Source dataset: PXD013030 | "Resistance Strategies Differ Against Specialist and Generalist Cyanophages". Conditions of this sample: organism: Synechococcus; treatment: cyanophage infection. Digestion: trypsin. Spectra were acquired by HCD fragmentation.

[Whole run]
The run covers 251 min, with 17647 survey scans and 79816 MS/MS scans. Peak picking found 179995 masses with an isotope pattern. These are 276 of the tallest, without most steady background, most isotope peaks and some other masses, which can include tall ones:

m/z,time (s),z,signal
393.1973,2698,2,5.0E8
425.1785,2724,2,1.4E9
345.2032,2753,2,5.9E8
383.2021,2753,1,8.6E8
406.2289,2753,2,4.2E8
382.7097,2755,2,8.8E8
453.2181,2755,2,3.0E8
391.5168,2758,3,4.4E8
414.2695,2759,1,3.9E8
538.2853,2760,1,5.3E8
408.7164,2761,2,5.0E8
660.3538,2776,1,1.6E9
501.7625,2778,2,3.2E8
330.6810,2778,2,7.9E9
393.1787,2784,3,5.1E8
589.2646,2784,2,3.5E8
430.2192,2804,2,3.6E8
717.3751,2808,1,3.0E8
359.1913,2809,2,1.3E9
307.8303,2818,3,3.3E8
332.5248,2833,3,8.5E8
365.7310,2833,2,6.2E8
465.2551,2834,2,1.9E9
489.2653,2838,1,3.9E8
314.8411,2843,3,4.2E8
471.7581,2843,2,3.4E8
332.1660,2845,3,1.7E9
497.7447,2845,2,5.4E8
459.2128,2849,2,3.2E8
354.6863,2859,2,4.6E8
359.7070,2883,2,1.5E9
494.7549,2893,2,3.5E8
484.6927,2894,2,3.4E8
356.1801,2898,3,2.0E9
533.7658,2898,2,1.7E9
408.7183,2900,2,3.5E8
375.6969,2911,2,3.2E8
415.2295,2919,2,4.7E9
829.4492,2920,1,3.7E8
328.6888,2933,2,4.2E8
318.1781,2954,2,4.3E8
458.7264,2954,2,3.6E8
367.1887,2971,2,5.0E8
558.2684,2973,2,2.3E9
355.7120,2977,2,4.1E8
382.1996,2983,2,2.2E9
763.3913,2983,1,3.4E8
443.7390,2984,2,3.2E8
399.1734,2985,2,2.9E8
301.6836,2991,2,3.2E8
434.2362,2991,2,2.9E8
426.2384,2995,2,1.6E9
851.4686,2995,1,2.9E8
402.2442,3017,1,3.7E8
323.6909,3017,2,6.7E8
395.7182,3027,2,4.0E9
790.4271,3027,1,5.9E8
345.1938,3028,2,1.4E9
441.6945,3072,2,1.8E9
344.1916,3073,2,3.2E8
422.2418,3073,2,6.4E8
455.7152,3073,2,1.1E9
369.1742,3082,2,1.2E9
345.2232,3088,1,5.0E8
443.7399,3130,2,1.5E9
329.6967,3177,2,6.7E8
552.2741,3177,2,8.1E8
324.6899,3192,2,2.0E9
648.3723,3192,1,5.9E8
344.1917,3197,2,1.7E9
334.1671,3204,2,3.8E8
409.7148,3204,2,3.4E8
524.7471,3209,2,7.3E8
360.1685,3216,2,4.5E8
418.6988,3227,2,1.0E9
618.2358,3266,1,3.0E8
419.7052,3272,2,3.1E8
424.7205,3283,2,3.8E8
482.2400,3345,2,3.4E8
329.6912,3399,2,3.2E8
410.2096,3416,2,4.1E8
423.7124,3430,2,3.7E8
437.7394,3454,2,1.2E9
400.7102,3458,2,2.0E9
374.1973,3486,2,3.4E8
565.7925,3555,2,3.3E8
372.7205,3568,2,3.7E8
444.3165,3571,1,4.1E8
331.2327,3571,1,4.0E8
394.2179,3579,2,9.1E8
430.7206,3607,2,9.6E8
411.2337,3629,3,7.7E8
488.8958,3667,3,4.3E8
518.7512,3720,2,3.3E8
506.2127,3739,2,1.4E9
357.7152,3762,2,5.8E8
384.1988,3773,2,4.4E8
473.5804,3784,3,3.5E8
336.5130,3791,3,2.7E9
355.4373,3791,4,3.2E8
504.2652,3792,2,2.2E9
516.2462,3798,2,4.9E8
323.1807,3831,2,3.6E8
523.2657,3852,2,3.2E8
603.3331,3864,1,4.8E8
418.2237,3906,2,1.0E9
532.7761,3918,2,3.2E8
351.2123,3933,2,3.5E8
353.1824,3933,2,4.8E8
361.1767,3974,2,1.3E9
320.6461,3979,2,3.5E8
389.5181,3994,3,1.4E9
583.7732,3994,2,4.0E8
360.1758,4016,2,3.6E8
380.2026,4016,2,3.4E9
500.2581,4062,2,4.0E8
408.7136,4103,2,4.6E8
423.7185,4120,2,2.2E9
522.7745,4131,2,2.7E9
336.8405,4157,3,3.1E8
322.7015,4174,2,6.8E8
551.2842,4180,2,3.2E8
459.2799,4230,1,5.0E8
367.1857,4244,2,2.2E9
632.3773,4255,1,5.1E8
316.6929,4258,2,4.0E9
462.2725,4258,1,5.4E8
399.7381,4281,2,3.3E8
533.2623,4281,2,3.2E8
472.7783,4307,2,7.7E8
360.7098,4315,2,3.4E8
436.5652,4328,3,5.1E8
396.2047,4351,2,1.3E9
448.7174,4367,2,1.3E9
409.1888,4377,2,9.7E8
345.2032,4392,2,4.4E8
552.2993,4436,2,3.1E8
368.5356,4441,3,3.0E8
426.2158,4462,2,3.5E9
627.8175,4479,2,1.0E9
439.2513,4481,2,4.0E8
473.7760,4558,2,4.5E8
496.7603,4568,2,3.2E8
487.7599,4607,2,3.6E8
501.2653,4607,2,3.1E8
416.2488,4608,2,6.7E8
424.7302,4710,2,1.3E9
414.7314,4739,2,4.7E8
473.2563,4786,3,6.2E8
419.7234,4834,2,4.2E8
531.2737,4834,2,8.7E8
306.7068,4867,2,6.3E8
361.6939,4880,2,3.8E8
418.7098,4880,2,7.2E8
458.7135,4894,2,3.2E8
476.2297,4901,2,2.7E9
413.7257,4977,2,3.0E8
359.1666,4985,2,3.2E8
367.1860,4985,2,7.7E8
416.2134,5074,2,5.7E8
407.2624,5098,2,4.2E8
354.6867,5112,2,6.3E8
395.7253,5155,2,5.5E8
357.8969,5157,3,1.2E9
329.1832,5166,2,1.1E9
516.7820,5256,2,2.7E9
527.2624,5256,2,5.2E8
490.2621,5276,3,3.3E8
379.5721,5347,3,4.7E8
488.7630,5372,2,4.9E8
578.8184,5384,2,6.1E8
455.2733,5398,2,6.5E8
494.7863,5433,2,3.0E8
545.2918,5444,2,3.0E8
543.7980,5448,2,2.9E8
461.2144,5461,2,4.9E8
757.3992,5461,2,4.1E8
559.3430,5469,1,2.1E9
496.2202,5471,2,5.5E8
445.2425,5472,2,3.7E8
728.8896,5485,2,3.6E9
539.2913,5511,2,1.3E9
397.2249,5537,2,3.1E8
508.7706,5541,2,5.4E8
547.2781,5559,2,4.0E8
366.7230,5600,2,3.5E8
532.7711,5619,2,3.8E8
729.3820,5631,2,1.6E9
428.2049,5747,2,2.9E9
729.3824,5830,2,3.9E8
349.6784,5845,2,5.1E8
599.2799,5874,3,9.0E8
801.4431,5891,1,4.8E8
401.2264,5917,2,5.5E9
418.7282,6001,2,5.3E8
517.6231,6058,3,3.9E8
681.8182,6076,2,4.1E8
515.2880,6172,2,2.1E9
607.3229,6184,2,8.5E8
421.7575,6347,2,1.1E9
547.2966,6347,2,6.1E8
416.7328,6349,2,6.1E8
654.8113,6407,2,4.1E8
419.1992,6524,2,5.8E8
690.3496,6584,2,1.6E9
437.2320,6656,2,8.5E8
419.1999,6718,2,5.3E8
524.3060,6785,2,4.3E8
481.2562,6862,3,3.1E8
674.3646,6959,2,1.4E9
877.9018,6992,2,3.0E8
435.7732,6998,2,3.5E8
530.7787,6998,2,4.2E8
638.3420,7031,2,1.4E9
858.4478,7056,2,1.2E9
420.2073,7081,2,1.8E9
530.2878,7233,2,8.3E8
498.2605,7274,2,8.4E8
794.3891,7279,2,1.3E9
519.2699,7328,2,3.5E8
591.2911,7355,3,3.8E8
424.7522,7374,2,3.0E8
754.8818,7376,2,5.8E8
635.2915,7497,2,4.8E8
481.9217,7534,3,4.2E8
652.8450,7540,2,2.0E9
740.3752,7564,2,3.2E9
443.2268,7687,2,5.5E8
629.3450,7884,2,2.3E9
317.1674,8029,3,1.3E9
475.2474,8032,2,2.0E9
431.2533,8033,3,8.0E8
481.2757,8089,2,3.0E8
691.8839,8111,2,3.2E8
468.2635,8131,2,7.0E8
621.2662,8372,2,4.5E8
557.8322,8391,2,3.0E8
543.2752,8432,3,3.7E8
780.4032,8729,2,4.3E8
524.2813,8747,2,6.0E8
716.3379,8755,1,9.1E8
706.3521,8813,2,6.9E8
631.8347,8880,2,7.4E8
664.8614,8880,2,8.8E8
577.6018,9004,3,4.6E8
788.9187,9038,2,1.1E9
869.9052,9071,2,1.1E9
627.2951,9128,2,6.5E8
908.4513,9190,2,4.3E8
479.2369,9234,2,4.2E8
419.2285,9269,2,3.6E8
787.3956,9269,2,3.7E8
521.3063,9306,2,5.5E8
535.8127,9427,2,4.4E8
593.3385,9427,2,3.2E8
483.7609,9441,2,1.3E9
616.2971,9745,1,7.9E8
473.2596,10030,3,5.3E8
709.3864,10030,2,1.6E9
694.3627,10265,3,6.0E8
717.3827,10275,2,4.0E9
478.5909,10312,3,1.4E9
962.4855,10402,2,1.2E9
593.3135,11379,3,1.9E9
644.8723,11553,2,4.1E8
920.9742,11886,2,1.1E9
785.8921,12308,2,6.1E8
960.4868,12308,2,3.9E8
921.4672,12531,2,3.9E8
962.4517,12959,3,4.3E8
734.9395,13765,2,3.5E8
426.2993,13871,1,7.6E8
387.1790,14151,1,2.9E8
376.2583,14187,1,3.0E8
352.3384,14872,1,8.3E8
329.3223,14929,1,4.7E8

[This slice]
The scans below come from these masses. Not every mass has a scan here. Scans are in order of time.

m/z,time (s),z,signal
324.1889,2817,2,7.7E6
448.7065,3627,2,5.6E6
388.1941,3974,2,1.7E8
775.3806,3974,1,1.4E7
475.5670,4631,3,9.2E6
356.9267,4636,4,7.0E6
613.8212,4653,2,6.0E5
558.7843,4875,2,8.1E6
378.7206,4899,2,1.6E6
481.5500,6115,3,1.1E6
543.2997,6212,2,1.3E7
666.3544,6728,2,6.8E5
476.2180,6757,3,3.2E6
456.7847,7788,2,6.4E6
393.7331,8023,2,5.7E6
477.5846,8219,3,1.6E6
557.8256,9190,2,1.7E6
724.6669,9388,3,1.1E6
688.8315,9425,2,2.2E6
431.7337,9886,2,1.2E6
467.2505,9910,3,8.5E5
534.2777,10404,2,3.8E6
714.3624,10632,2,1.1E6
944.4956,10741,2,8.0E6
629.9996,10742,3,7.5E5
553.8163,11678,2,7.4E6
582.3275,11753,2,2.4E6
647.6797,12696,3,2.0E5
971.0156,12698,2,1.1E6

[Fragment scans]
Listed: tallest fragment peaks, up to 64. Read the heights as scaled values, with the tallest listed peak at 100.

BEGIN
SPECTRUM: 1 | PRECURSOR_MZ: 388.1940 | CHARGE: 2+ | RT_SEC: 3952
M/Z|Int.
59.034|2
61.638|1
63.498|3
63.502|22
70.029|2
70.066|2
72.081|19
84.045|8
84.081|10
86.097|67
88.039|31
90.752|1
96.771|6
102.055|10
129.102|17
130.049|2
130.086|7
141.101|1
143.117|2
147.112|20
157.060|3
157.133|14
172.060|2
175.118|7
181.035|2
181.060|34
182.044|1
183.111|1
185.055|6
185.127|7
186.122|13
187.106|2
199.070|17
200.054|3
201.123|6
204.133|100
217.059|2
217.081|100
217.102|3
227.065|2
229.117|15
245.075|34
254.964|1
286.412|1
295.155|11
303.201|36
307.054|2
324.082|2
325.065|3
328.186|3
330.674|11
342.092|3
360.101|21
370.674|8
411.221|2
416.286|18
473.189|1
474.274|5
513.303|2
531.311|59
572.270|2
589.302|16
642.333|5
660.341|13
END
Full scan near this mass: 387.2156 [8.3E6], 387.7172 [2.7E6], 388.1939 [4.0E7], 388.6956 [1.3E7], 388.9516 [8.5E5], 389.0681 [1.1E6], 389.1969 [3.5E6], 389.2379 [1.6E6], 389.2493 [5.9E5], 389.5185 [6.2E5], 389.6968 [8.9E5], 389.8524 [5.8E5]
Ions assigned: 147.112 [y(1)] | 204.133 [y(2)] | 303.201 [y(3)] | 416.286 [y(4)] | 531.311 [y(5)] | 245.075 [b(2)] | 360.101 [b(3)] | 473.189 [b(4)] | 129.102 [y(1)-H2O] | 130.086 [y(1)-NH3] | 186.122 [y(2)-H2O] | 187.106 [y(2)-NH3] | 513.303 [y(5)-H2O] | 227.065 [b(2)-H2O] | 342.092 [b(3)-H2O] | 88.039 [a(1)] | 217.081 [a(2)] | 201.123 [internal-DL-CO] | 229.117 [internal-DL] | 328.186 [internal-DLV] | 72.081 [Imm-V] | 84.045 [Imm-E-H2O] | 84.081 [Imm-K-NH3] | 86.097 [Imm-L/I] | 102.055 [Imm-E]
Assignment: DEDLVGK 98%

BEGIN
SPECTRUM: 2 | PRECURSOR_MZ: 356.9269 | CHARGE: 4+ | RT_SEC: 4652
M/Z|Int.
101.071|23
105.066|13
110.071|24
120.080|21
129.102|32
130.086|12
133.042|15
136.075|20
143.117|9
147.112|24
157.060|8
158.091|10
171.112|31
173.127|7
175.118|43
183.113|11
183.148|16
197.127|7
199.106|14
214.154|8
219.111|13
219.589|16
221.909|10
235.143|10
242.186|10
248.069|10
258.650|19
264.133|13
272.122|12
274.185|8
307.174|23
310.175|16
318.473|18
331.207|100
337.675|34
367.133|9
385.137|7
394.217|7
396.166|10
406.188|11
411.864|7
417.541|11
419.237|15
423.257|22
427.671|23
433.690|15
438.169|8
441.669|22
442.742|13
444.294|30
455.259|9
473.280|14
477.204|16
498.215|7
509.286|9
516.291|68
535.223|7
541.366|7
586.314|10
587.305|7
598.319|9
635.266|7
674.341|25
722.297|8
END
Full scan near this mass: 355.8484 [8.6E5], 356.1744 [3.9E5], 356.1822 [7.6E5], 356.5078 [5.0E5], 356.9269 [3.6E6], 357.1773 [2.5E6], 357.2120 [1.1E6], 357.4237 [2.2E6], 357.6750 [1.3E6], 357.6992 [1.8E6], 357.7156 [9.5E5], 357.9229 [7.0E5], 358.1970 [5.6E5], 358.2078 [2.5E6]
Ions assigned: 175.118 [y(1)] | 274.185 [y(2)] | 331.207 [y(3)] | 444.294 [y(4)] | 248.069 [b(2)] | 722.297 [b(6)] | 441.669 [b(7)++] | 158.091 [y(1)-NH3] | 110.071 [Imm-H] | 133.042 [Imm-C(cam)]
Assignment: SC[Carbamidomethyl]SIHHC[Carbamidomethyl]VLGVR 99%

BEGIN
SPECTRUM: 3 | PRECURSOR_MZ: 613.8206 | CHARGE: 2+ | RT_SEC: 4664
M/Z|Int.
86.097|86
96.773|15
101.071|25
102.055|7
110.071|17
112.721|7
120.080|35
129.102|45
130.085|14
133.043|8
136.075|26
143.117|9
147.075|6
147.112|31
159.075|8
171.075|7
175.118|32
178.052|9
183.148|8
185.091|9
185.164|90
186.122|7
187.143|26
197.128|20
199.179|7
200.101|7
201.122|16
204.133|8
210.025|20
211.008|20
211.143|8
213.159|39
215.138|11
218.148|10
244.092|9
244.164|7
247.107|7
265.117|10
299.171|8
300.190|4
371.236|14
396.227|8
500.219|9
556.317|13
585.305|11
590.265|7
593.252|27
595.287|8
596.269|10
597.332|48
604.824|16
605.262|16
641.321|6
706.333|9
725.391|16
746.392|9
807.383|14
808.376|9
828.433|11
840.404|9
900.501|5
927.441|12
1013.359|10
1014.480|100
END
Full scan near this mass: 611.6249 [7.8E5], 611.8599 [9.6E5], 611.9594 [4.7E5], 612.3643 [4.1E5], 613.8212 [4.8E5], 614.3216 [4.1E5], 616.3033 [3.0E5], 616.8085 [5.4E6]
Ions assigned: 175.118 [y(1)] | 371.236 [y(3)] | 597.332 [y(5)] | 299.171 [y(5)++] | 725.391 [y(6)] | 927.441 [y(8)] | 1014.480 [y(9)] | 213.159 [b(2)] | 300.190 [b(3)] | 185.164 [a(2)] | 197.128 [internal-PV] | 201.122 [internal-IS] | 244.092 [internal-DQ] | 86.097 [Imm-L/I] | 101.071 [Imm-Q] | 102.055 [Imm-E]
Assignment: VISSDQPEPVR 99%

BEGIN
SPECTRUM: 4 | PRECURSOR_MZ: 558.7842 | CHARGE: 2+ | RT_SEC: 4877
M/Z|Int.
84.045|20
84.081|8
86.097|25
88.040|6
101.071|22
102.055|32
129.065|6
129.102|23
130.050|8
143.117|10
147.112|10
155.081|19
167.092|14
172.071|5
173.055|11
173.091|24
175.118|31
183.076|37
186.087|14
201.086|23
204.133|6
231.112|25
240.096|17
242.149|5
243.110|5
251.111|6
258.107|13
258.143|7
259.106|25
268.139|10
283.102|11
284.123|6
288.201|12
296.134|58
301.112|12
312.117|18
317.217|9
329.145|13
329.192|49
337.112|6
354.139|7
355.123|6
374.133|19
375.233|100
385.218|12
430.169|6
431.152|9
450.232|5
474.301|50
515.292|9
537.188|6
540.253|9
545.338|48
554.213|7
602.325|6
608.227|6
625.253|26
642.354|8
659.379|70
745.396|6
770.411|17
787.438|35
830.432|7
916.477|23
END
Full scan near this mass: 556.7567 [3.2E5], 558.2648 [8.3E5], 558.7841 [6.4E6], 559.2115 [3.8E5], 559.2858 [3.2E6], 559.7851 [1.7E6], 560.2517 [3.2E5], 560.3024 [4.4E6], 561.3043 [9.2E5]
Ions assigned: 175.118 [y(1)] | 288.201 [y(2)] | 375.233 [y(3)] | 474.301 [y(4)] | 545.338 [y(5)] | 659.379 [y(6)] | 787.438 [y(7)] | 916.477 [y(8)] | 201.086 [b(2)] | 642.354 [y(6)-NH3] | 770.411 [y(7)-NH3] | 385.218 [y(7)-H2O++] | 450.232 [y(8)-NH3++] | 183.076 [b(2)-H2O] | 312.117 [b(3)-H2O] | 554.213 [b(5)-H2O] | 625.253 [b(6)-H2O] | 102.055 [a(1)] | 173.091 [a(2)] | 186.087 [internal-NA] | 240.096 [internal-EQ-H2O] | 258.107 [internal-EQ] | 258.143 [internal-AVS] | 329.145 [internal-AEQ] | 84.045 [Imm-E-H2O] | 86.097 [Imm-L/I] | 101.071 [Imm-Q]
Assignment: EAEQNAVSLR 99%

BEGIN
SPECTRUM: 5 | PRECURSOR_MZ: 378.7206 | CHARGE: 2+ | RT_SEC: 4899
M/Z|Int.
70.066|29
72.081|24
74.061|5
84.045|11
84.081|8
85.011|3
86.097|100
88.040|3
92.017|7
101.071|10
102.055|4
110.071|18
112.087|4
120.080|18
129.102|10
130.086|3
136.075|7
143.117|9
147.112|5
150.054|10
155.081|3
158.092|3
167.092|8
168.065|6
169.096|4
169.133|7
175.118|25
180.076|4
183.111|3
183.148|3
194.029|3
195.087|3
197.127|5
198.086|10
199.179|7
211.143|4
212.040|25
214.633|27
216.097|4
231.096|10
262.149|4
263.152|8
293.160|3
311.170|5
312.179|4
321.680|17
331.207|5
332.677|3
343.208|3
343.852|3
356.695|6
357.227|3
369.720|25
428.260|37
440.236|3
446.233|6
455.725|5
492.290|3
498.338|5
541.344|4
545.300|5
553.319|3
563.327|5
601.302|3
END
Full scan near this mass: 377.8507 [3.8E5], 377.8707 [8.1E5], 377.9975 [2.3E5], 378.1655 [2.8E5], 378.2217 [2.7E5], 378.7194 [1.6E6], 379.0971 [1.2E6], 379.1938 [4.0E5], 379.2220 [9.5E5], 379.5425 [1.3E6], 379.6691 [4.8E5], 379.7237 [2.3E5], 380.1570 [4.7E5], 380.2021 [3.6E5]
Ions assigned: 175.118 [y(1)] | 331.207 [y(3)] | 428.260 [y(4)] | 214.633 [y(4)++] | 541.344 [y(5)] | 216.097 [b(2)] | 158.092 [y(1)-NH3] | 198.086 [b(2)-H2O] | 311.170 [b(3)-H2O] | 101.071 [a(1)] | 155.081 [internal-PG] | 183.148 [internal-IP-CO] | 211.143 [internal-IP] | 70.066 [Imm-P] | 72.081 [Imm-V] | 84.045 [Imm-Q-NH3] | 86.097 [Imm-L/I] | 112.087 [Imm-R-NH3]
Assignment: QSIPGVR 90%

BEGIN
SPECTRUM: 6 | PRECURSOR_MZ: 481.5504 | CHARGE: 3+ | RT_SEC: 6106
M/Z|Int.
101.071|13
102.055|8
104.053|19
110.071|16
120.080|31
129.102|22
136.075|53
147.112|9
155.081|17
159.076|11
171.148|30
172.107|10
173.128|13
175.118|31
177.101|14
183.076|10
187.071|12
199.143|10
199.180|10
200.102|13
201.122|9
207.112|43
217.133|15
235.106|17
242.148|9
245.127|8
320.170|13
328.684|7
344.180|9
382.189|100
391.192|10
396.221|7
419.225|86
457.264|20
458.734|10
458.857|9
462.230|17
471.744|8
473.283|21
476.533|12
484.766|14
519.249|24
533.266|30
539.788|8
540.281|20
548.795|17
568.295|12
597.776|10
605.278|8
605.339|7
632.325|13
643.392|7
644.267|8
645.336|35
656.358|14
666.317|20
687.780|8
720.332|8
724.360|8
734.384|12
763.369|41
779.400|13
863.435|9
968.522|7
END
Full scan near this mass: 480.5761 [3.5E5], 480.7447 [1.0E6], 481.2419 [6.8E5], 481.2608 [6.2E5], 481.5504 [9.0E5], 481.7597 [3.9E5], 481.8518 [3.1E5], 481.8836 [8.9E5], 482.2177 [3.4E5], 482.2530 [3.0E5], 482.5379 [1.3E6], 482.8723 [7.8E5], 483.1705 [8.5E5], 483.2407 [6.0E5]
Ions assigned: 175.118 [y(1)] | 391.192 [y(3)] | 462.230 [y(4)] | 533.266 [y(5)] | 779.400 [y(7)] | 458.734 [y(8)++] | 597.776 [y(10)++] | 242.148 [internal-VAA] | 102.055 [Imm-E] | 104.053 [Imm-M] | 110.071 [Imm-H] | 120.080 [Imm-F] | 136.075 [Imm-Y]
Assignment: M[Oxidation]TDYHFVAASER 99%

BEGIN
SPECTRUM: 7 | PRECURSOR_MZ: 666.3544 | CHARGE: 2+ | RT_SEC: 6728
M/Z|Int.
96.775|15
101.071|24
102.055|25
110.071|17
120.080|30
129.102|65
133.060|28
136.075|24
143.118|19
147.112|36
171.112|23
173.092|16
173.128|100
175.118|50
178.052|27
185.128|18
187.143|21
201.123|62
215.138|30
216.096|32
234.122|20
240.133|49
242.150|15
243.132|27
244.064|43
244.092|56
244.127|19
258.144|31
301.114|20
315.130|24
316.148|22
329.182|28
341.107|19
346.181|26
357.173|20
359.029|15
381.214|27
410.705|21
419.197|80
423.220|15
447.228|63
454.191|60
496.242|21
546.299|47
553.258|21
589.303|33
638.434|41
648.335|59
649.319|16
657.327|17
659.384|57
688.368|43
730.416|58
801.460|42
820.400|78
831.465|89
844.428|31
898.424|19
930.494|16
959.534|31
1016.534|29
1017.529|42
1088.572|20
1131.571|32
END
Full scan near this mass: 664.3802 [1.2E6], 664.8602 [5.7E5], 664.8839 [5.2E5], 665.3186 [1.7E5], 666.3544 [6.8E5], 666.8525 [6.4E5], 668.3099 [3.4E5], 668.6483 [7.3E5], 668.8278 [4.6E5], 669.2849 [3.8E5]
Ions assigned: 175.118 [y(1)] | 346.181 [y(4)] | 447.228 [y(5)] | 546.299 [y(6)] | 659.384 [y(7)] | 730.416 [y(8)] | 831.465 [y(9)] | 959.534 [y(10)] | 1016.534 [y(11)] | 1131.571 [y(12)] | 201.123 [b(2)] | 316.148 [b(3)] | 173.128 [a(2)] | 216.096 [internal-TGG] | 240.133 [internal-VTG-H2O] | 258.144 [internal-VTG] | 301.114 [internal-DGQ] | 101.071 [Imm-Q]
Assignment: SLDGQTALVTGGGR 90%

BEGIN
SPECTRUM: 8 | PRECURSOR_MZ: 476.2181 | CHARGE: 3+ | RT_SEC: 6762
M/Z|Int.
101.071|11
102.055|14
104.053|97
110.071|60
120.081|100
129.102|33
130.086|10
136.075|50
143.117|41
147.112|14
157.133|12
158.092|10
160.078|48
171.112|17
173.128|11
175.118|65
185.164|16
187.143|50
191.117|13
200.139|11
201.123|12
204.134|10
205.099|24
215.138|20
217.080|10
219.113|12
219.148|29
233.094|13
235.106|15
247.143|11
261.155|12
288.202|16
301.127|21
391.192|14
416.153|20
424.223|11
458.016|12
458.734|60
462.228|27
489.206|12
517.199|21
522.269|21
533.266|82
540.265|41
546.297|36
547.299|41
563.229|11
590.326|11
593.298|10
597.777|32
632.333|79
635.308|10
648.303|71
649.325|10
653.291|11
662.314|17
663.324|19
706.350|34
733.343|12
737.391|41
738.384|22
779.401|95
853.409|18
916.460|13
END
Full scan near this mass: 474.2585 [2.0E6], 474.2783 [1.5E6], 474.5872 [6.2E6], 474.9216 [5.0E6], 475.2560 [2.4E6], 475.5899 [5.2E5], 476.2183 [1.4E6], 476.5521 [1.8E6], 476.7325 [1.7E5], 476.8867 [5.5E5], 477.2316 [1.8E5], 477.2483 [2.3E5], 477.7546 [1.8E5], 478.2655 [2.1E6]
Compared with scan 6, this peptide measures about 16.00 Da lighter. The peaks in common include that scan's y(1), y(3), y(4), y(5), y(7), y(8)++ and y(10)++.
Ions assigned: 175.118 [y(1)] | 391.192 [y(3)] | 462.228 [y(4)] | 533.266 [y(5)] | 632.333 [y(6)] | 779.401 [y(7)] | 916.460 [y(8)] | 458.734 [y(8)++] | 540.265 [y(9)++] | 597.777 [y(10)++] | 648.303 [y(11)++] | 233.094 [b(2)] | 158.092 [y(1)-NH3] | 205.099 [a(2)] | 143.117 [internal-VA-CO] | 171.112 [internal-VA] | 217.080 [internal-TD] | 219.148 [internal-FV-CO] | 247.143 [internal-FV] | 301.127 [internal-YH] | 416.153 [internal-DYH] | 517.199 [internal-TDYH] | 102.055 [Imm-E] | 104.053 [Imm-M] | 110.071 [Imm-H] | 120.081 [Imm-F] | 136.075 [Imm-Y]
Assignment: MTDYHFVAASER 99%

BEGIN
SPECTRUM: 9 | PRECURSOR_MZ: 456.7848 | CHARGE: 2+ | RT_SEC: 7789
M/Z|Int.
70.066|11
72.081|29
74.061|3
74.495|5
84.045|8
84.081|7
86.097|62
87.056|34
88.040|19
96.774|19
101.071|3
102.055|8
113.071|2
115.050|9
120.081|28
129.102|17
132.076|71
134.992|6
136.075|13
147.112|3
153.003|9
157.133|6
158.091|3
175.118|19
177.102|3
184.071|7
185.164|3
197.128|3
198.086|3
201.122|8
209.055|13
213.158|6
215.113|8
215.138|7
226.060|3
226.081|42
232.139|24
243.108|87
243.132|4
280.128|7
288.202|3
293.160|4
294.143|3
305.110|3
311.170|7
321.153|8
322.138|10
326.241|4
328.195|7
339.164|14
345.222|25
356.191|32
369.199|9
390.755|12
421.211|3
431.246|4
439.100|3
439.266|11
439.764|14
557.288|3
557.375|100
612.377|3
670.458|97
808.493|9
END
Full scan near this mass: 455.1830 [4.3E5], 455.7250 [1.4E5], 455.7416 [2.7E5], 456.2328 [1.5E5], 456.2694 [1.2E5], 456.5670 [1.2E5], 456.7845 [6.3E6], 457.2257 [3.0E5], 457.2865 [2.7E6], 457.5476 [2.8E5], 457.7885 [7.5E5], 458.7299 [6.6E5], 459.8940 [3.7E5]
Ions assigned: 175.118 [y(1)] | 232.139 [y(2)] | 345.222 [y(3)] | 557.375 [y(5)] | 670.458 [y(6)] | 243.108 [b(2)] | 356.191 [b(3)] | 158.091 [y(1)-NH3] | 226.081 [b(2)-NH3] | 339.164 [b(3)-NH3] | 87.056 [a(1)] | 215.113 [a(2)] | 328.195 [a(3)] | 185.164 [internal-LV-CO] | 213.158 [internal-LV] | 326.241 [internal-LVL] | 72.081 [Imm-V] | 84.045 [Imm-Q-NH3] | 86.097 [Imm-L/I] | 101.071 [Imm-Q]
Assignment: NQLVLIGR 99%

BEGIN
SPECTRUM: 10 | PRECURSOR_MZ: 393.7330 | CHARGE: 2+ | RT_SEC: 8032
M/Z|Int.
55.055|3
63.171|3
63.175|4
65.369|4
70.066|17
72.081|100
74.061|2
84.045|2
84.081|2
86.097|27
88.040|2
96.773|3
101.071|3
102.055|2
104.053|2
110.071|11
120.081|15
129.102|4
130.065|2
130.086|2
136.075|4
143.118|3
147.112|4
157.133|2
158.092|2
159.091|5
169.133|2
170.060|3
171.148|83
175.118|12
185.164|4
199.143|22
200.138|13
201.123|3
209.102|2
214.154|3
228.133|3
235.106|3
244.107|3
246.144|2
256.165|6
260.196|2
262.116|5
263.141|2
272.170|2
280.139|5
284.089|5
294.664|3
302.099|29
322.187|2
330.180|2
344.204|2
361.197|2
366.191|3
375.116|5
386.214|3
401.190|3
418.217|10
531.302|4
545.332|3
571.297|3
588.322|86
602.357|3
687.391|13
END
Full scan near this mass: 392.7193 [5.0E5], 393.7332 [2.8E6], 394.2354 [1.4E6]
Ions assigned: 175.118 [y(1)] | 361.197 [y(2)] | 418.217 [y(3)] | 531.302 [y(4)] | 588.322 [y(5)] | 294.664 [y(5)++] | 687.391 [y(6)] | 199.143 [b(2)] | 256.165 [b(3)] | 158.092 [y(1)-NH3] | 401.190 [y(3)-NH3] | 571.297 [y(5)-NH3] | 171.148 [a(2)] | 228.133 [internal-GLG] | 244.107 [internal-GW] | 72.081 [Imm-V] | 86.097 [Imm-L/I] | 159.091 [Imm-W]
Assignment: VVGLGWR 99%

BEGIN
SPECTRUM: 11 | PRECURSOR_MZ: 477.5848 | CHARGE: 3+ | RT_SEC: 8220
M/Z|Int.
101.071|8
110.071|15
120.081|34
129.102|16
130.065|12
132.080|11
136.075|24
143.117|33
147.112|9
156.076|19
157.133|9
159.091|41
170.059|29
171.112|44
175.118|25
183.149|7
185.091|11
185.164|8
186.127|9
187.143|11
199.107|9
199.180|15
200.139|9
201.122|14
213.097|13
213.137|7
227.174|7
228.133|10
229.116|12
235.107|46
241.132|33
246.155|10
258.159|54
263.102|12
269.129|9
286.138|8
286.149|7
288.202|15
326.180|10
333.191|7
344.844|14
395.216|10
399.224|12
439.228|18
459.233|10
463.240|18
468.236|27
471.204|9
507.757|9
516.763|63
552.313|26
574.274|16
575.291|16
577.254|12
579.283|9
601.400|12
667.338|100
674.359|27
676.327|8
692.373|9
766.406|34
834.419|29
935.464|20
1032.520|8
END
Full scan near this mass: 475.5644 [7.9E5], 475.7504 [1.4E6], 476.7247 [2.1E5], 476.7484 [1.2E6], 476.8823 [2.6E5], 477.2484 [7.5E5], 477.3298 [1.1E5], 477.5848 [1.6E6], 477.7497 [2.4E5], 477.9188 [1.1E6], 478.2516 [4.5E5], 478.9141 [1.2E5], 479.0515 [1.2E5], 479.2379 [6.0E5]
Ions assigned: 156.076 [y(1)] | 213.097 [y(2)] | 326.180 [y(3)] | 463.240 [y(4)] | 834.419 [y(8)] | 935.464 [y(9)] | 468.236 [y(9)++] | 1032.520 [y(10)] | 516.763 [y(10)++] | 574.274 [y(11)++] | 171.112 [b(2)] | 399.224 [b(4)] | 459.233 [y(9)-H2O++] | 507.757 [y(10)-H2O++] | 143.117 [a(2)] | 286.138 [internal-GID] | 110.071 [Imm-H]
Assignment: LGIDPTGSNIHLGH 99%

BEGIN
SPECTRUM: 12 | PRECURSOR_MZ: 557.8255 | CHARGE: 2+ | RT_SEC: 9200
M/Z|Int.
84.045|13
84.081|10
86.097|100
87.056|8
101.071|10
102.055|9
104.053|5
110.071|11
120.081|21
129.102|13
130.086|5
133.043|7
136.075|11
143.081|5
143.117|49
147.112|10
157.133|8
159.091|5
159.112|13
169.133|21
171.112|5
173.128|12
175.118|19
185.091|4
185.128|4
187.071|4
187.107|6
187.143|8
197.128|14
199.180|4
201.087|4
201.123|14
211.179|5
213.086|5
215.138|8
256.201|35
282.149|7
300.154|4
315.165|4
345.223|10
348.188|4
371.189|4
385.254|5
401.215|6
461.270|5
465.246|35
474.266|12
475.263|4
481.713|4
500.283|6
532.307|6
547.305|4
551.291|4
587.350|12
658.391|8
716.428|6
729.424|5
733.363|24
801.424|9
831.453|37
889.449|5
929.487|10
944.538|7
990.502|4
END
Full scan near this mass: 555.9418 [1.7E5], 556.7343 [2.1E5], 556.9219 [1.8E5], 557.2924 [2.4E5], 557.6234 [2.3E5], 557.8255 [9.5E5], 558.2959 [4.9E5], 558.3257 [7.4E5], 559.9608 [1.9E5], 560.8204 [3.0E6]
Ions assigned: 147.112 [y(1)] | 348.188 [y(4)] | 461.270 [y(5)] | 532.307 [y(6)] | 716.428 [y(8)] | 831.453 [y(9)] | 944.538 [y(10)] | 171.112 [b(1)] | 129.102 [y(1)-H2O] | 130.086 [y(1)-NH3] | 143.117 [a(1)] | 256.201 [a(2)] | 300.154 [internal-IDA] | 315.165 [internal-LGGS] | 371.189 [internal-DALA] | 84.081 [Imm-K-NH3] | 86.097 [Imm-L/I]
Assignment: [Carbamidomethyl]-LIDALALGGSK 75%

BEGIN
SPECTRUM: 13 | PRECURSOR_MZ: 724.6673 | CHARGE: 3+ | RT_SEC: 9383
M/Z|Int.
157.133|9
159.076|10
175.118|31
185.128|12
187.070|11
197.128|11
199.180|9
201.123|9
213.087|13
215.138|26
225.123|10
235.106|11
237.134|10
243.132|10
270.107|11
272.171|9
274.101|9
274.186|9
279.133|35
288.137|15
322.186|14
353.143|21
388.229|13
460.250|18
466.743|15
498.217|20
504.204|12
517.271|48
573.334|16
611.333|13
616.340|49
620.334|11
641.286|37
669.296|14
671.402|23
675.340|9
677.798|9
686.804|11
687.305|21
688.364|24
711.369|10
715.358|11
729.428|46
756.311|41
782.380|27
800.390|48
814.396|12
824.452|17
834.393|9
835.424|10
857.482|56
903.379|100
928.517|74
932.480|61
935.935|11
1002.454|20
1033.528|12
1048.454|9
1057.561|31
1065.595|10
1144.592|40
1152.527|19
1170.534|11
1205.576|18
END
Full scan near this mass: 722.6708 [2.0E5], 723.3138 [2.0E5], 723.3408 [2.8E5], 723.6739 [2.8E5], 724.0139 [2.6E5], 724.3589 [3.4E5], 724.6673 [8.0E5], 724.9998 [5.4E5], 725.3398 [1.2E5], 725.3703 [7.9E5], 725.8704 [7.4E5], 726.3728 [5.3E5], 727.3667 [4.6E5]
Ions assigned: -
Assignment: unidentified

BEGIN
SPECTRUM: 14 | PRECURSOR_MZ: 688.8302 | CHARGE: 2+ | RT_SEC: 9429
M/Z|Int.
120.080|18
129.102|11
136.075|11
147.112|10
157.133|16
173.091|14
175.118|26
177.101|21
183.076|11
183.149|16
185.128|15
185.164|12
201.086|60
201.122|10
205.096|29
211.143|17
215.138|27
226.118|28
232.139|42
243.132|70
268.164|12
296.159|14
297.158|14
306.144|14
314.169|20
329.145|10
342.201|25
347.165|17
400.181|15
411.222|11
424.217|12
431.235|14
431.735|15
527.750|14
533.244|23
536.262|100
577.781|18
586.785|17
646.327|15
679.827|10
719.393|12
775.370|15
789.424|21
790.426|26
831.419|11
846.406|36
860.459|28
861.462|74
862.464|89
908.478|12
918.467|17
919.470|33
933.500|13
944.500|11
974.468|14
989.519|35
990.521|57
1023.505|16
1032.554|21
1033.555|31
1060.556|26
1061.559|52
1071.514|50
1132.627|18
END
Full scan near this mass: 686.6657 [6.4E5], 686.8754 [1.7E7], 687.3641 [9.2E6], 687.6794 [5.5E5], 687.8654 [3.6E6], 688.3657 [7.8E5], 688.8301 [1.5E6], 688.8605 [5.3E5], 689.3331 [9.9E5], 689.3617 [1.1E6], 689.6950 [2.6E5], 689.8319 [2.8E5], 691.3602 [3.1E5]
Ions assigned: 175.118 [y(1)] | 232.139 [y(2)] | 347.165 [y(3)] | 533.244 [y(4)] | 646.327 [y(5)] | 775.370 [y(6)] | 846.406 [y(7)] | 974.468 [y(8)] | 1071.514 [y(9)] | 536.262 [y(9)++] | 586.785 [y(10)++] | 205.096 [b(2)] | 306.144 [b(3)] | 527.750 [y(9)-NH3++] | 577.781 [y(10)-H2O++] | 177.101 [a(2)] | 679.827 [p-H2O++] | 296.159 [internal-AEI-H2O] | 314.169 [internal-AEI] | 329.145 [internal-QAE] | 120.080 [Imm-F]
Assignment: GFTPQAEIWN[Deamidated]GR 99%

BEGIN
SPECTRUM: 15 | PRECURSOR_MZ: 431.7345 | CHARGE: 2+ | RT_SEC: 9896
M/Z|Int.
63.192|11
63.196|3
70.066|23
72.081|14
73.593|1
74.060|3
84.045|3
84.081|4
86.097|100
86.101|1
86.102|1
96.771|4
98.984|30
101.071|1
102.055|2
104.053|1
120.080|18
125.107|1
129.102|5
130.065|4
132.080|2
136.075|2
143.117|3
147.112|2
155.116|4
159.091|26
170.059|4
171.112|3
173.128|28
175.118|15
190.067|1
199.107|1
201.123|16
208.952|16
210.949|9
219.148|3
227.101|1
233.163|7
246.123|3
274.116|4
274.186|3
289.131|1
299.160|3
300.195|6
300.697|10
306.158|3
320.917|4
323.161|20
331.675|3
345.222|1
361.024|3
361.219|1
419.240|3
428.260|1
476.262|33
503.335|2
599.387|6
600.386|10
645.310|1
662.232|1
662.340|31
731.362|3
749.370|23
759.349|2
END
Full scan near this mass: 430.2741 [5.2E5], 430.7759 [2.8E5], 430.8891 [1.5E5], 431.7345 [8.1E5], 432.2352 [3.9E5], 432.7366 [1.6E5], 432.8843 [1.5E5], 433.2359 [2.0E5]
Ions assigned: 175.118 [y(1)] | 306.158 [y(2)] | 419.240 [y(3)] | 476.262 [y(4)] | 662.340 [y(5)] | 331.675 [y(5)++] | 749.370 [y(6)] | 201.123 [b(2)] | 289.131 [y(2)-NH3] | 645.310 [y(5)-NH3] | 323.161 [y(5)-NH3++] | 731.362 [y(6)-H2O] | 173.128 [a(2)] | 143.117 [internal-GL-CO] | 171.112 [internal-GL] | 246.123 [internal-SW-CO] | 274.116 [internal-SW] | 86.097 [Imm-L/I] | 104.053 [Imm-M] | 159.091 [Imm-W]
Assignment: LSWGLMR 99%

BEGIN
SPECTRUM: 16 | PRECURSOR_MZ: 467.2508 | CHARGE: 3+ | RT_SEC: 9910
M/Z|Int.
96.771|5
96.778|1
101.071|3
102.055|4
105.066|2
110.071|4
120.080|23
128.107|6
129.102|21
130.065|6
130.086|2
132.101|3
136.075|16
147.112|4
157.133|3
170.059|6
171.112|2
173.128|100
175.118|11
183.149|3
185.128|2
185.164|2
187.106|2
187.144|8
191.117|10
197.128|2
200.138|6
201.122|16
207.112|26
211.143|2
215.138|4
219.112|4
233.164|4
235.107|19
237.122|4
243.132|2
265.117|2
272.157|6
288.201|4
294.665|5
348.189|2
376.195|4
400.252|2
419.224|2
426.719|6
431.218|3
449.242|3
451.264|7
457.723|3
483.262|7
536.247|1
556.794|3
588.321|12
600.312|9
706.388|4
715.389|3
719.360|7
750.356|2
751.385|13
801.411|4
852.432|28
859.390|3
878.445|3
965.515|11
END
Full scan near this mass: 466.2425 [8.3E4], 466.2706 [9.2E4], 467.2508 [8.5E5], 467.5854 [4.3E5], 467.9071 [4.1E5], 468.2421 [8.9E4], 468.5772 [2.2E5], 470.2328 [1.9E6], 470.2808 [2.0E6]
Ions assigned: 175.118 [y(1)] | 288.201 [y(2)] | 451.264 [y(3)] | 588.321 [y(4)] | 294.665 [y(4)++] | 751.385 [y(5)] | 376.195 [y(5)++] | 852.432 [y(6)] | 426.719 [y(6)++] | 965.515 [y(7)] | 483.262 [y(7)++] | 556.794 [y(8)++] | 600.312 [y(9)++] | 201.122 [b(2)] | 173.128 [a(2)] | 187.144 [internal-IT-CO] | 197.128 [internal-IT-H2O] | 207.112 [internal-SF-CO] | 215.138 [internal-IT] | 235.107 [internal-SF] | 237.122 [internal-TY-CO] | 265.117 [internal-TY] | 348.189 [internal-ISF] | 110.071 [Imm-H] | 120.080 [Imm-F] | 136.075 [Imm-Y]
Assignment: SISFITYHYIR 99%

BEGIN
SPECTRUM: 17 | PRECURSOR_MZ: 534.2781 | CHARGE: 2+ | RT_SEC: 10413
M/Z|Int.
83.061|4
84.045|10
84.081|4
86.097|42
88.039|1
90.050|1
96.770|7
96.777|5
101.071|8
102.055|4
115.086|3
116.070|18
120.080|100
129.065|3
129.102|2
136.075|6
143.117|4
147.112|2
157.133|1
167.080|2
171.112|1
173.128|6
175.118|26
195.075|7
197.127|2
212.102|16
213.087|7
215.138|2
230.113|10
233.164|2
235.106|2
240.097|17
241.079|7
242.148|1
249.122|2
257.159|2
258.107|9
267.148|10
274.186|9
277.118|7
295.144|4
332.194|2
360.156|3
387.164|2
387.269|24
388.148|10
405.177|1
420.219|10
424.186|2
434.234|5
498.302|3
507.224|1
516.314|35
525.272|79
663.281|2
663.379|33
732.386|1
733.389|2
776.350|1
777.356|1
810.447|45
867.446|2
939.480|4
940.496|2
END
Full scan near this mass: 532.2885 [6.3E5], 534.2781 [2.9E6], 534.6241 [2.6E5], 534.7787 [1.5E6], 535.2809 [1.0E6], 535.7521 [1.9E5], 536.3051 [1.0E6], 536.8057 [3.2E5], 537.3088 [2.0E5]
Ions assigned: 175.118 [y(1)] | 274.186 [y(2)] | 387.269 [y(3)] | 516.314 [y(4)] | 663.379 [y(5)] | 332.194 [y(5)++] | 810.447 [y(6)] | 258.107 [b(2)] | 405.177 [b(3)] | 257.159 [y(2)-NH3] | 498.302 [y(4)-H2O] | 240.097 [b(2)-H2O] | 241.079 [b(2)-NH3] | 387.164 [b(3)-H2O] | 388.148 [b(3)-NH3] | 101.071 [a(1)] | 230.113 [a(2)] | 525.272 [p-H2O++] | 249.122 [internal-EF-CO] | 267.148 [internal-FF-CO] | 277.118 [internal-EF] | 295.144 [internal-FF] | 424.186 [internal-EFF] | 84.045 [Imm-E-H2O] | 86.097 [Imm-L/I] | 102.055 [Imm-E] | 120.080 [Imm-F]
Assignment: QEFFELVR 99%

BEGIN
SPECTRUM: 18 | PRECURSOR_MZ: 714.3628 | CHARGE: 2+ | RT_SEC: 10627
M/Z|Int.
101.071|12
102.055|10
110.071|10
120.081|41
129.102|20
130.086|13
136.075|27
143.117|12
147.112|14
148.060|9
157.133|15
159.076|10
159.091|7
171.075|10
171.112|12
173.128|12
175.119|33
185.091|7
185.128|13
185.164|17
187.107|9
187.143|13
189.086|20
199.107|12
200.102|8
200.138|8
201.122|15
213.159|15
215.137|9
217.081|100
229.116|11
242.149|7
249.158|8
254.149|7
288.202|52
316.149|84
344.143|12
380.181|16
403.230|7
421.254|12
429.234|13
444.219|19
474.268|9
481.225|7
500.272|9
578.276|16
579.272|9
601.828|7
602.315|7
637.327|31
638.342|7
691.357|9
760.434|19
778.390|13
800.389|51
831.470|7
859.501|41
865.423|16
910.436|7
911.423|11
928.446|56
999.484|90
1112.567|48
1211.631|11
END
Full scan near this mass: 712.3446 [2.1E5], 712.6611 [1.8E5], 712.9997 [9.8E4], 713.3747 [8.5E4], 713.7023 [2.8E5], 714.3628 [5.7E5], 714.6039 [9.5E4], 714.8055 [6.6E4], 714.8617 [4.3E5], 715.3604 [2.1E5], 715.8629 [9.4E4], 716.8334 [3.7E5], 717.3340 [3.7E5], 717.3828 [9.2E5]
Ions assigned: 175.119 [y(1)] | 288.202 [y(2)] | 403.230 [y(3)] | 474.268 [y(4)] | 637.327 [y(5)] | 800.389 [y(6)] | 928.446 [y(7)] | 999.484 [y(8)] | 1112.567 [y(9)] | 1211.631 [y(10)] | 217.081 [b(2)] | 316.149 [b(3)] | 429.234 [b(4)] | 500.272 [b(5)] | 910.436 [y(7)-H2O] | 911.423 [y(7)-NH3] | 189.086 [a(2)] | 157.133 [internal-LA-CO] | 185.128 [internal-LA] | 185.164 [internal-VL-CO] | 200.102 [internal-AQ] | 201.122 [internal-EV-CO] | 213.159 [internal-VL] | 229.116 [internal-EV] | 101.071 [Imm-Q] | 102.055 [Imm-E] | 136.075 [Imm-Y]
Assignment: SEVLAQYYADLR 99%

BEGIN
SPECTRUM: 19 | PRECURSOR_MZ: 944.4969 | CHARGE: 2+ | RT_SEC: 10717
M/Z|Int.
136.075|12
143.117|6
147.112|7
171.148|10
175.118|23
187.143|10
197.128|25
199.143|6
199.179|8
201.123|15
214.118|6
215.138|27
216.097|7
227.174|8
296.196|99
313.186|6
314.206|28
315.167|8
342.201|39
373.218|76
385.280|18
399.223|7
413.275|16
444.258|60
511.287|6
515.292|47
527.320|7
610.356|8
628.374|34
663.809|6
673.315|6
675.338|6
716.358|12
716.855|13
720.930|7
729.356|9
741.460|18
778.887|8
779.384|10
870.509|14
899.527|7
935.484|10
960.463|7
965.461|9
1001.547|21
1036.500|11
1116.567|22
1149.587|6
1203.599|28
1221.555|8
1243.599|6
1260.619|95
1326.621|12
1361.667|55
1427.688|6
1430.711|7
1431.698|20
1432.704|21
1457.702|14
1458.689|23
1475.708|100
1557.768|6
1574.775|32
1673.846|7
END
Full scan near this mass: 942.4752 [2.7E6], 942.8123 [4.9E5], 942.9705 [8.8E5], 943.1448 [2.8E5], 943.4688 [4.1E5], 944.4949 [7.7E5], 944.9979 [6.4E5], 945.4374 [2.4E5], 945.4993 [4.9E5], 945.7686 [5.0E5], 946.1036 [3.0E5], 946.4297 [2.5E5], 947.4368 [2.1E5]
Ions assigned: 175.118 [y(1)] | 373.218 [y(3)] | 444.258 [y(4)] | 515.292 [y(5)] | 741.460 [y(7)] | 870.509 [y(8)] | 1001.547 [y(9)] | 1116.567 [y(10)] | 1203.599 [y(11)] | 1361.667 [y(13)] | 1475.708 [y(14)] | 1574.775 [y(15)] | 1673.846 [y(16)] | 215.138 [b(2)] | 314.206 [b(3)] | 413.275 [b(4)] | 527.320 [b(5)] | 1260.619 [b(12)] | 1457.702 [y(14)-H2O] | 1458.689 [y(14)-NH3] | 729.356 [y(14)-H2O++] | 778.887 [y(15)-H2O++] | 779.384 [y(15)-NH3++] | 197.128 [b(2)-H2O] | 296.196 [b(3)-H2O] | 610.356 [b(6)-H2O] | 187.143 [a(2)] | 385.280 [a(4)] | 935.484 [p-H2O++] | 171.148 [internal-VV-CO] | 199.143 [internal-VV] | 199.179 [internal-LL-CO] | 201.123 [internal-TV] | 214.118 [internal-VN] | 216.097 [internal-NT] | 227.174 [internal-LL] | 313.186 [internal-VVN] | 315.167 [internal-VNT]
Assignment: LTVVNTGSDMELLAAPTR 99%

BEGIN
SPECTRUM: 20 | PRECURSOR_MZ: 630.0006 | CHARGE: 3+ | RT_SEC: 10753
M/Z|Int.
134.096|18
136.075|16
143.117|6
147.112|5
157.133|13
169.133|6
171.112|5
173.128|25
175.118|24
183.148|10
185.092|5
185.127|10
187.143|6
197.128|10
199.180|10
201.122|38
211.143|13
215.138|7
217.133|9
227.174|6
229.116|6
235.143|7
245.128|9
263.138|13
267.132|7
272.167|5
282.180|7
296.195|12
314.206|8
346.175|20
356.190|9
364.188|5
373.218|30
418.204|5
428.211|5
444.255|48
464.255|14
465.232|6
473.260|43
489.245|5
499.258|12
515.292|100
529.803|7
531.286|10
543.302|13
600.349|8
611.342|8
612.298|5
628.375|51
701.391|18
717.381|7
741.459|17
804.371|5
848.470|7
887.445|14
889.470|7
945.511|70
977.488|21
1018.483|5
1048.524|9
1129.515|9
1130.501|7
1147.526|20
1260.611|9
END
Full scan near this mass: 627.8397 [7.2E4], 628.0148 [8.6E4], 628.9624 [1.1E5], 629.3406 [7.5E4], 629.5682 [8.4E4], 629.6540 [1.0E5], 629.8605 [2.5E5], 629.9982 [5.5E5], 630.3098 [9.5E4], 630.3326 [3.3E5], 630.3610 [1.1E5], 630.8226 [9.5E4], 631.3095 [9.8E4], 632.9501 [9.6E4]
The same neutral mass as scan 19, in a different charge state. Shared peaks include that scan's b(2), b(3), b(12), y(1), y(3), y(4), y(5) and y(7).
Ions assigned: 175.118 [y(1)] | 373.218 [y(3)] | 444.255 [y(4)] | 515.292 [y(5)] | 741.459 [y(7)] | 215.138 [b(2)] | 314.206 [b(3)] | 887.445 [b(9)] | 1018.483 [b(10)] | 1147.526 [b(11)] | 1260.611 [b(12)] | 356.190 [y(3)-NH3] | 197.128 [b(2)-H2O] | 296.195 [b(3)-H2O] | 611.342 [b(6)-NH3] | 1129.515 [b(11)-H2O] | 1130.501 [b(11)-NH3] | 187.143 [a(2)] | 157.133 [internal-LA-CO] | 173.128 [internal-TV-CO] | 185.127 [internal-LA] | 199.180 [internal-LL-CO] | 201.122 [internal-TV] | 227.174 [internal-LL]
Assignment: LTVVNTGSDMELLAAPTR 99%

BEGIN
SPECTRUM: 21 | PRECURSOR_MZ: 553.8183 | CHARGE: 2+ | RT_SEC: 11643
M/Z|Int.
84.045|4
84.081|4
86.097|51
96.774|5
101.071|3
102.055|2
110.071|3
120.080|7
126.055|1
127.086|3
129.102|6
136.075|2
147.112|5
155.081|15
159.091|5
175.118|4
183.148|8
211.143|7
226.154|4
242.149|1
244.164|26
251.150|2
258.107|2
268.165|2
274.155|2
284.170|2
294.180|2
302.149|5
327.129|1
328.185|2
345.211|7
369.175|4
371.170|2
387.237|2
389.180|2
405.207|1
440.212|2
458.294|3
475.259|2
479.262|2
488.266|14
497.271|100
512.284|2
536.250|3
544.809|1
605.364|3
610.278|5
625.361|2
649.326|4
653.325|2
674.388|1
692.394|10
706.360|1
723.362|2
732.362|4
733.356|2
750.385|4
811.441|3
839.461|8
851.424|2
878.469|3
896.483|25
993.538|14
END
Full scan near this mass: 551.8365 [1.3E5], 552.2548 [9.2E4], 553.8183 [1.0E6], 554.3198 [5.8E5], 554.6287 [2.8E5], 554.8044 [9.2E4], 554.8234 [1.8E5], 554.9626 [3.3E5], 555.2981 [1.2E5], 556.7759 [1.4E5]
Ions assigned: 147.112 [y(1)] | 244.164 [y(2)] | 345.211 [y(3)] | 458.294 [y(4)] | 605.364 [y(5)] | 692.394 [y(6)] | 839.461 [y(7)] | 896.483 [y(8)] | 993.538 [y(9)] | 497.271 [y(9)++] | 211.143 [b(2)] | 268.165 [b(3)] | 649.326 [b(6)] | 129.102 [y(1)-H2O] | 226.154 [y(2)-H2O] | 328.185 [y(3)-NH3] | 294.180 [y(5)-H2O++] | 674.388 [y(6)-H2O] | 878.469 [y(8)-H2O] | 488.266 [y(9)-H2O++] | 183.148 [a(2)] | 544.809 [p-H2O++] | 127.086 [internal-PG-CO] | 155.081 [internal-PG] | 302.149 [internal-PGF] | 389.180 [internal-PGFS] | 536.250 [internal-PGFSF] | 84.081 [Imm-K-NH3] | 86.097 [Imm-L/I] | 120.080 [Imm-F]
Assignment: IPGFSFLTPK 90%
Further peaks fit a co-eluting peptide: HLTEELQWLLDHK (3+), giving 251.150 [b(2)] | 284.170 [y(2)] | 512.284 [y(4)] | 610.278 [b(5)] | 625.361 [y(5)] | 723.362 [b(6)] | 811.441 [y(6)] | 851.424 [b(7)]

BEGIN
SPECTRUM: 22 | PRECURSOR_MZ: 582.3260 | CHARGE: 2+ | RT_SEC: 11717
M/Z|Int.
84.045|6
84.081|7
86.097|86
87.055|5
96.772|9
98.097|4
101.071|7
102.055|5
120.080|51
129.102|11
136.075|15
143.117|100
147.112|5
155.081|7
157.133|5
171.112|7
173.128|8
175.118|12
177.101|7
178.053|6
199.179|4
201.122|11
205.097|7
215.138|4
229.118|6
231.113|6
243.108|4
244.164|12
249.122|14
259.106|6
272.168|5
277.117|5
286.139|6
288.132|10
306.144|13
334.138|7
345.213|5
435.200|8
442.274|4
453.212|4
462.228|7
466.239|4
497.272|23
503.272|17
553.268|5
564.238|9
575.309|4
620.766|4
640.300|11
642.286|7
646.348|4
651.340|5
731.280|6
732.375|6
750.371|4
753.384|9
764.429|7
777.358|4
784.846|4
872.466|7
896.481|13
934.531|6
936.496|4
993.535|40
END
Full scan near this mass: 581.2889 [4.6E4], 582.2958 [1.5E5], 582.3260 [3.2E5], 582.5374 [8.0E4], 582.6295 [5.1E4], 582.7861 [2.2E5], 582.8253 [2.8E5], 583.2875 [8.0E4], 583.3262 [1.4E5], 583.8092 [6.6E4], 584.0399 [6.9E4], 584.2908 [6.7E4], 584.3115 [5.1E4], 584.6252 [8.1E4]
Compared with scan 21, this peptide measures about 57.02 Da heavier. Recurring here: scan 21's y(1), y(2), y(3), y(8), y(9) and y(9)++.
Ions assigned: 147.112 [y(1)] | 244.164 [y(2)] | 345.213 [y(3)] | 896.481 [y(8)] | 993.535 [y(9)] | 497.272 [y(9)++] | 171.112 [b(1)] | 129.102 [y(1)-H2O] | 143.117 [a(1)] | 155.081 [internal-PG] | 177.101 [internal-GF-CO] | 205.097 [internal-GF] | 215.138 [internal-LT] | 84.081 [Imm-K-NH3] | 86.097 [Imm-L/I] | 120.080 [Imm-F]
Assignment: [Carbamidomethyl]-IPGFSFLTPK 90%

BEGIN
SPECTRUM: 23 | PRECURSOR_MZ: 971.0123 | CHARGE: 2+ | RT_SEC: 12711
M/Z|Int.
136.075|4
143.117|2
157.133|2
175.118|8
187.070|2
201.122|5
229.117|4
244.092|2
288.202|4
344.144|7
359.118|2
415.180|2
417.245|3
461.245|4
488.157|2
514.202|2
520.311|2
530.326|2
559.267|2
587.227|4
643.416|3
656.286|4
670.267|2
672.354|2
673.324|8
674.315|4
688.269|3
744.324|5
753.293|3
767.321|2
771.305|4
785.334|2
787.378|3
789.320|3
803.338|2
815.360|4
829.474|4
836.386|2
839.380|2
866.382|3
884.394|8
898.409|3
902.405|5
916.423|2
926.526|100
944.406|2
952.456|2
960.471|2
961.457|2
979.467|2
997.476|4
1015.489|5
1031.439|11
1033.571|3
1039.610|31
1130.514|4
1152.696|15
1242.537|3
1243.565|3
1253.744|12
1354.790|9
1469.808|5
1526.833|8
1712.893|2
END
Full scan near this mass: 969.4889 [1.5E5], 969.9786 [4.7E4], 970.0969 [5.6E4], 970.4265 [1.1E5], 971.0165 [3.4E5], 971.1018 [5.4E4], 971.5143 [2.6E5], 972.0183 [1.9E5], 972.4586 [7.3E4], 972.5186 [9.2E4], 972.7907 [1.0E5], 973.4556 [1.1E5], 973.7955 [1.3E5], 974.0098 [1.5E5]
Ions assigned: 175.118 [y(1)] | 288.202 [y(2)] | 417.245 [y(3)] | 530.326 [y(4)] | 643.416 [y(5)] | 829.474 [y(7)] | 926.526 [y(8)] | 1039.610 [y(9)] | 520.311 [y(9)++] | 1152.696 [y(10)] | 1253.744 [y(11)] | 1354.790 [y(12)] | 1469.808 [y(13)] | 1526.833 [y(14)] | 1712.893 [y(16)] | 229.117 [b(2)] | 344.144 [b(3)] | 415.180 [b(4)] | 587.227 [b(6)] | 688.269 [b(7)] | 789.320 [b(8)] | 902.405 [b(9)] | 1015.489 [b(10)] | 670.267 [b(7)-H2O] | 771.305 [b(8)-H2O] | 884.394 [b(9)-H2O] | 997.476 [b(10)-H2O] | 201.122 [a(2)] | 187.070 [internal-DA] | 244.092 [internal-DAG] | 359.118 [internal-DAGD]
Assignment: VEDAGDTTLLPGELIELR 99%

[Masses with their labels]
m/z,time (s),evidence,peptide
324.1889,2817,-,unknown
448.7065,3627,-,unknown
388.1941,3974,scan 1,DEDLVGK
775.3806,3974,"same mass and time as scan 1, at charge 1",DEDLVGK
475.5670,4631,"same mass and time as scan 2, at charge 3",SC[Carbamidomethyl]SIHHC[Carbamidomethyl]VLGVR
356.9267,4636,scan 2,SC[Carbamidomethyl]SIHHC[Carbamidomethyl]VLGVR
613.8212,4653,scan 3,VISSDQPEPVR
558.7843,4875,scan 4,EAEQNAVSLR
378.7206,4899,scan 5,QSIPGVR
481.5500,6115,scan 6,M[Oxidation]TDYHFVAASER
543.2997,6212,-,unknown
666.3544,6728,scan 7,SLDGQTALVTGGGR
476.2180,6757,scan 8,MTDYHFVAASER
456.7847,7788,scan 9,NQLVLIGR
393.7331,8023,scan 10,VVGLGWR
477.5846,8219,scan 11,LGIDPTGSNIHLGH
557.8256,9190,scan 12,[Carbamidomethyl]-LIDALALGGSK (uncertain)
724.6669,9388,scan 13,unknown
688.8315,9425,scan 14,GFTPQAEIWN[Deamidated]GR
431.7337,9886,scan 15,LSWGLMR
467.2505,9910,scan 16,SISFITYHYIR
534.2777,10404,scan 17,QEFFELVR
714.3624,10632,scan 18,SEVLAQYYADLR
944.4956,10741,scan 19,LTVVNTGSDMELLAAPTR
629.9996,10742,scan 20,LTVVNTGSDMELLAAPTR
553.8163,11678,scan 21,IPGFSFLTPK
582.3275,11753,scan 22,[Carbamidomethyl]-IPGFSFLTPK
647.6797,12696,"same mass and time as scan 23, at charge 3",VEDAGDTTLLPGELIELR
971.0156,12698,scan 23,VEDAGDTTLLPGELIELR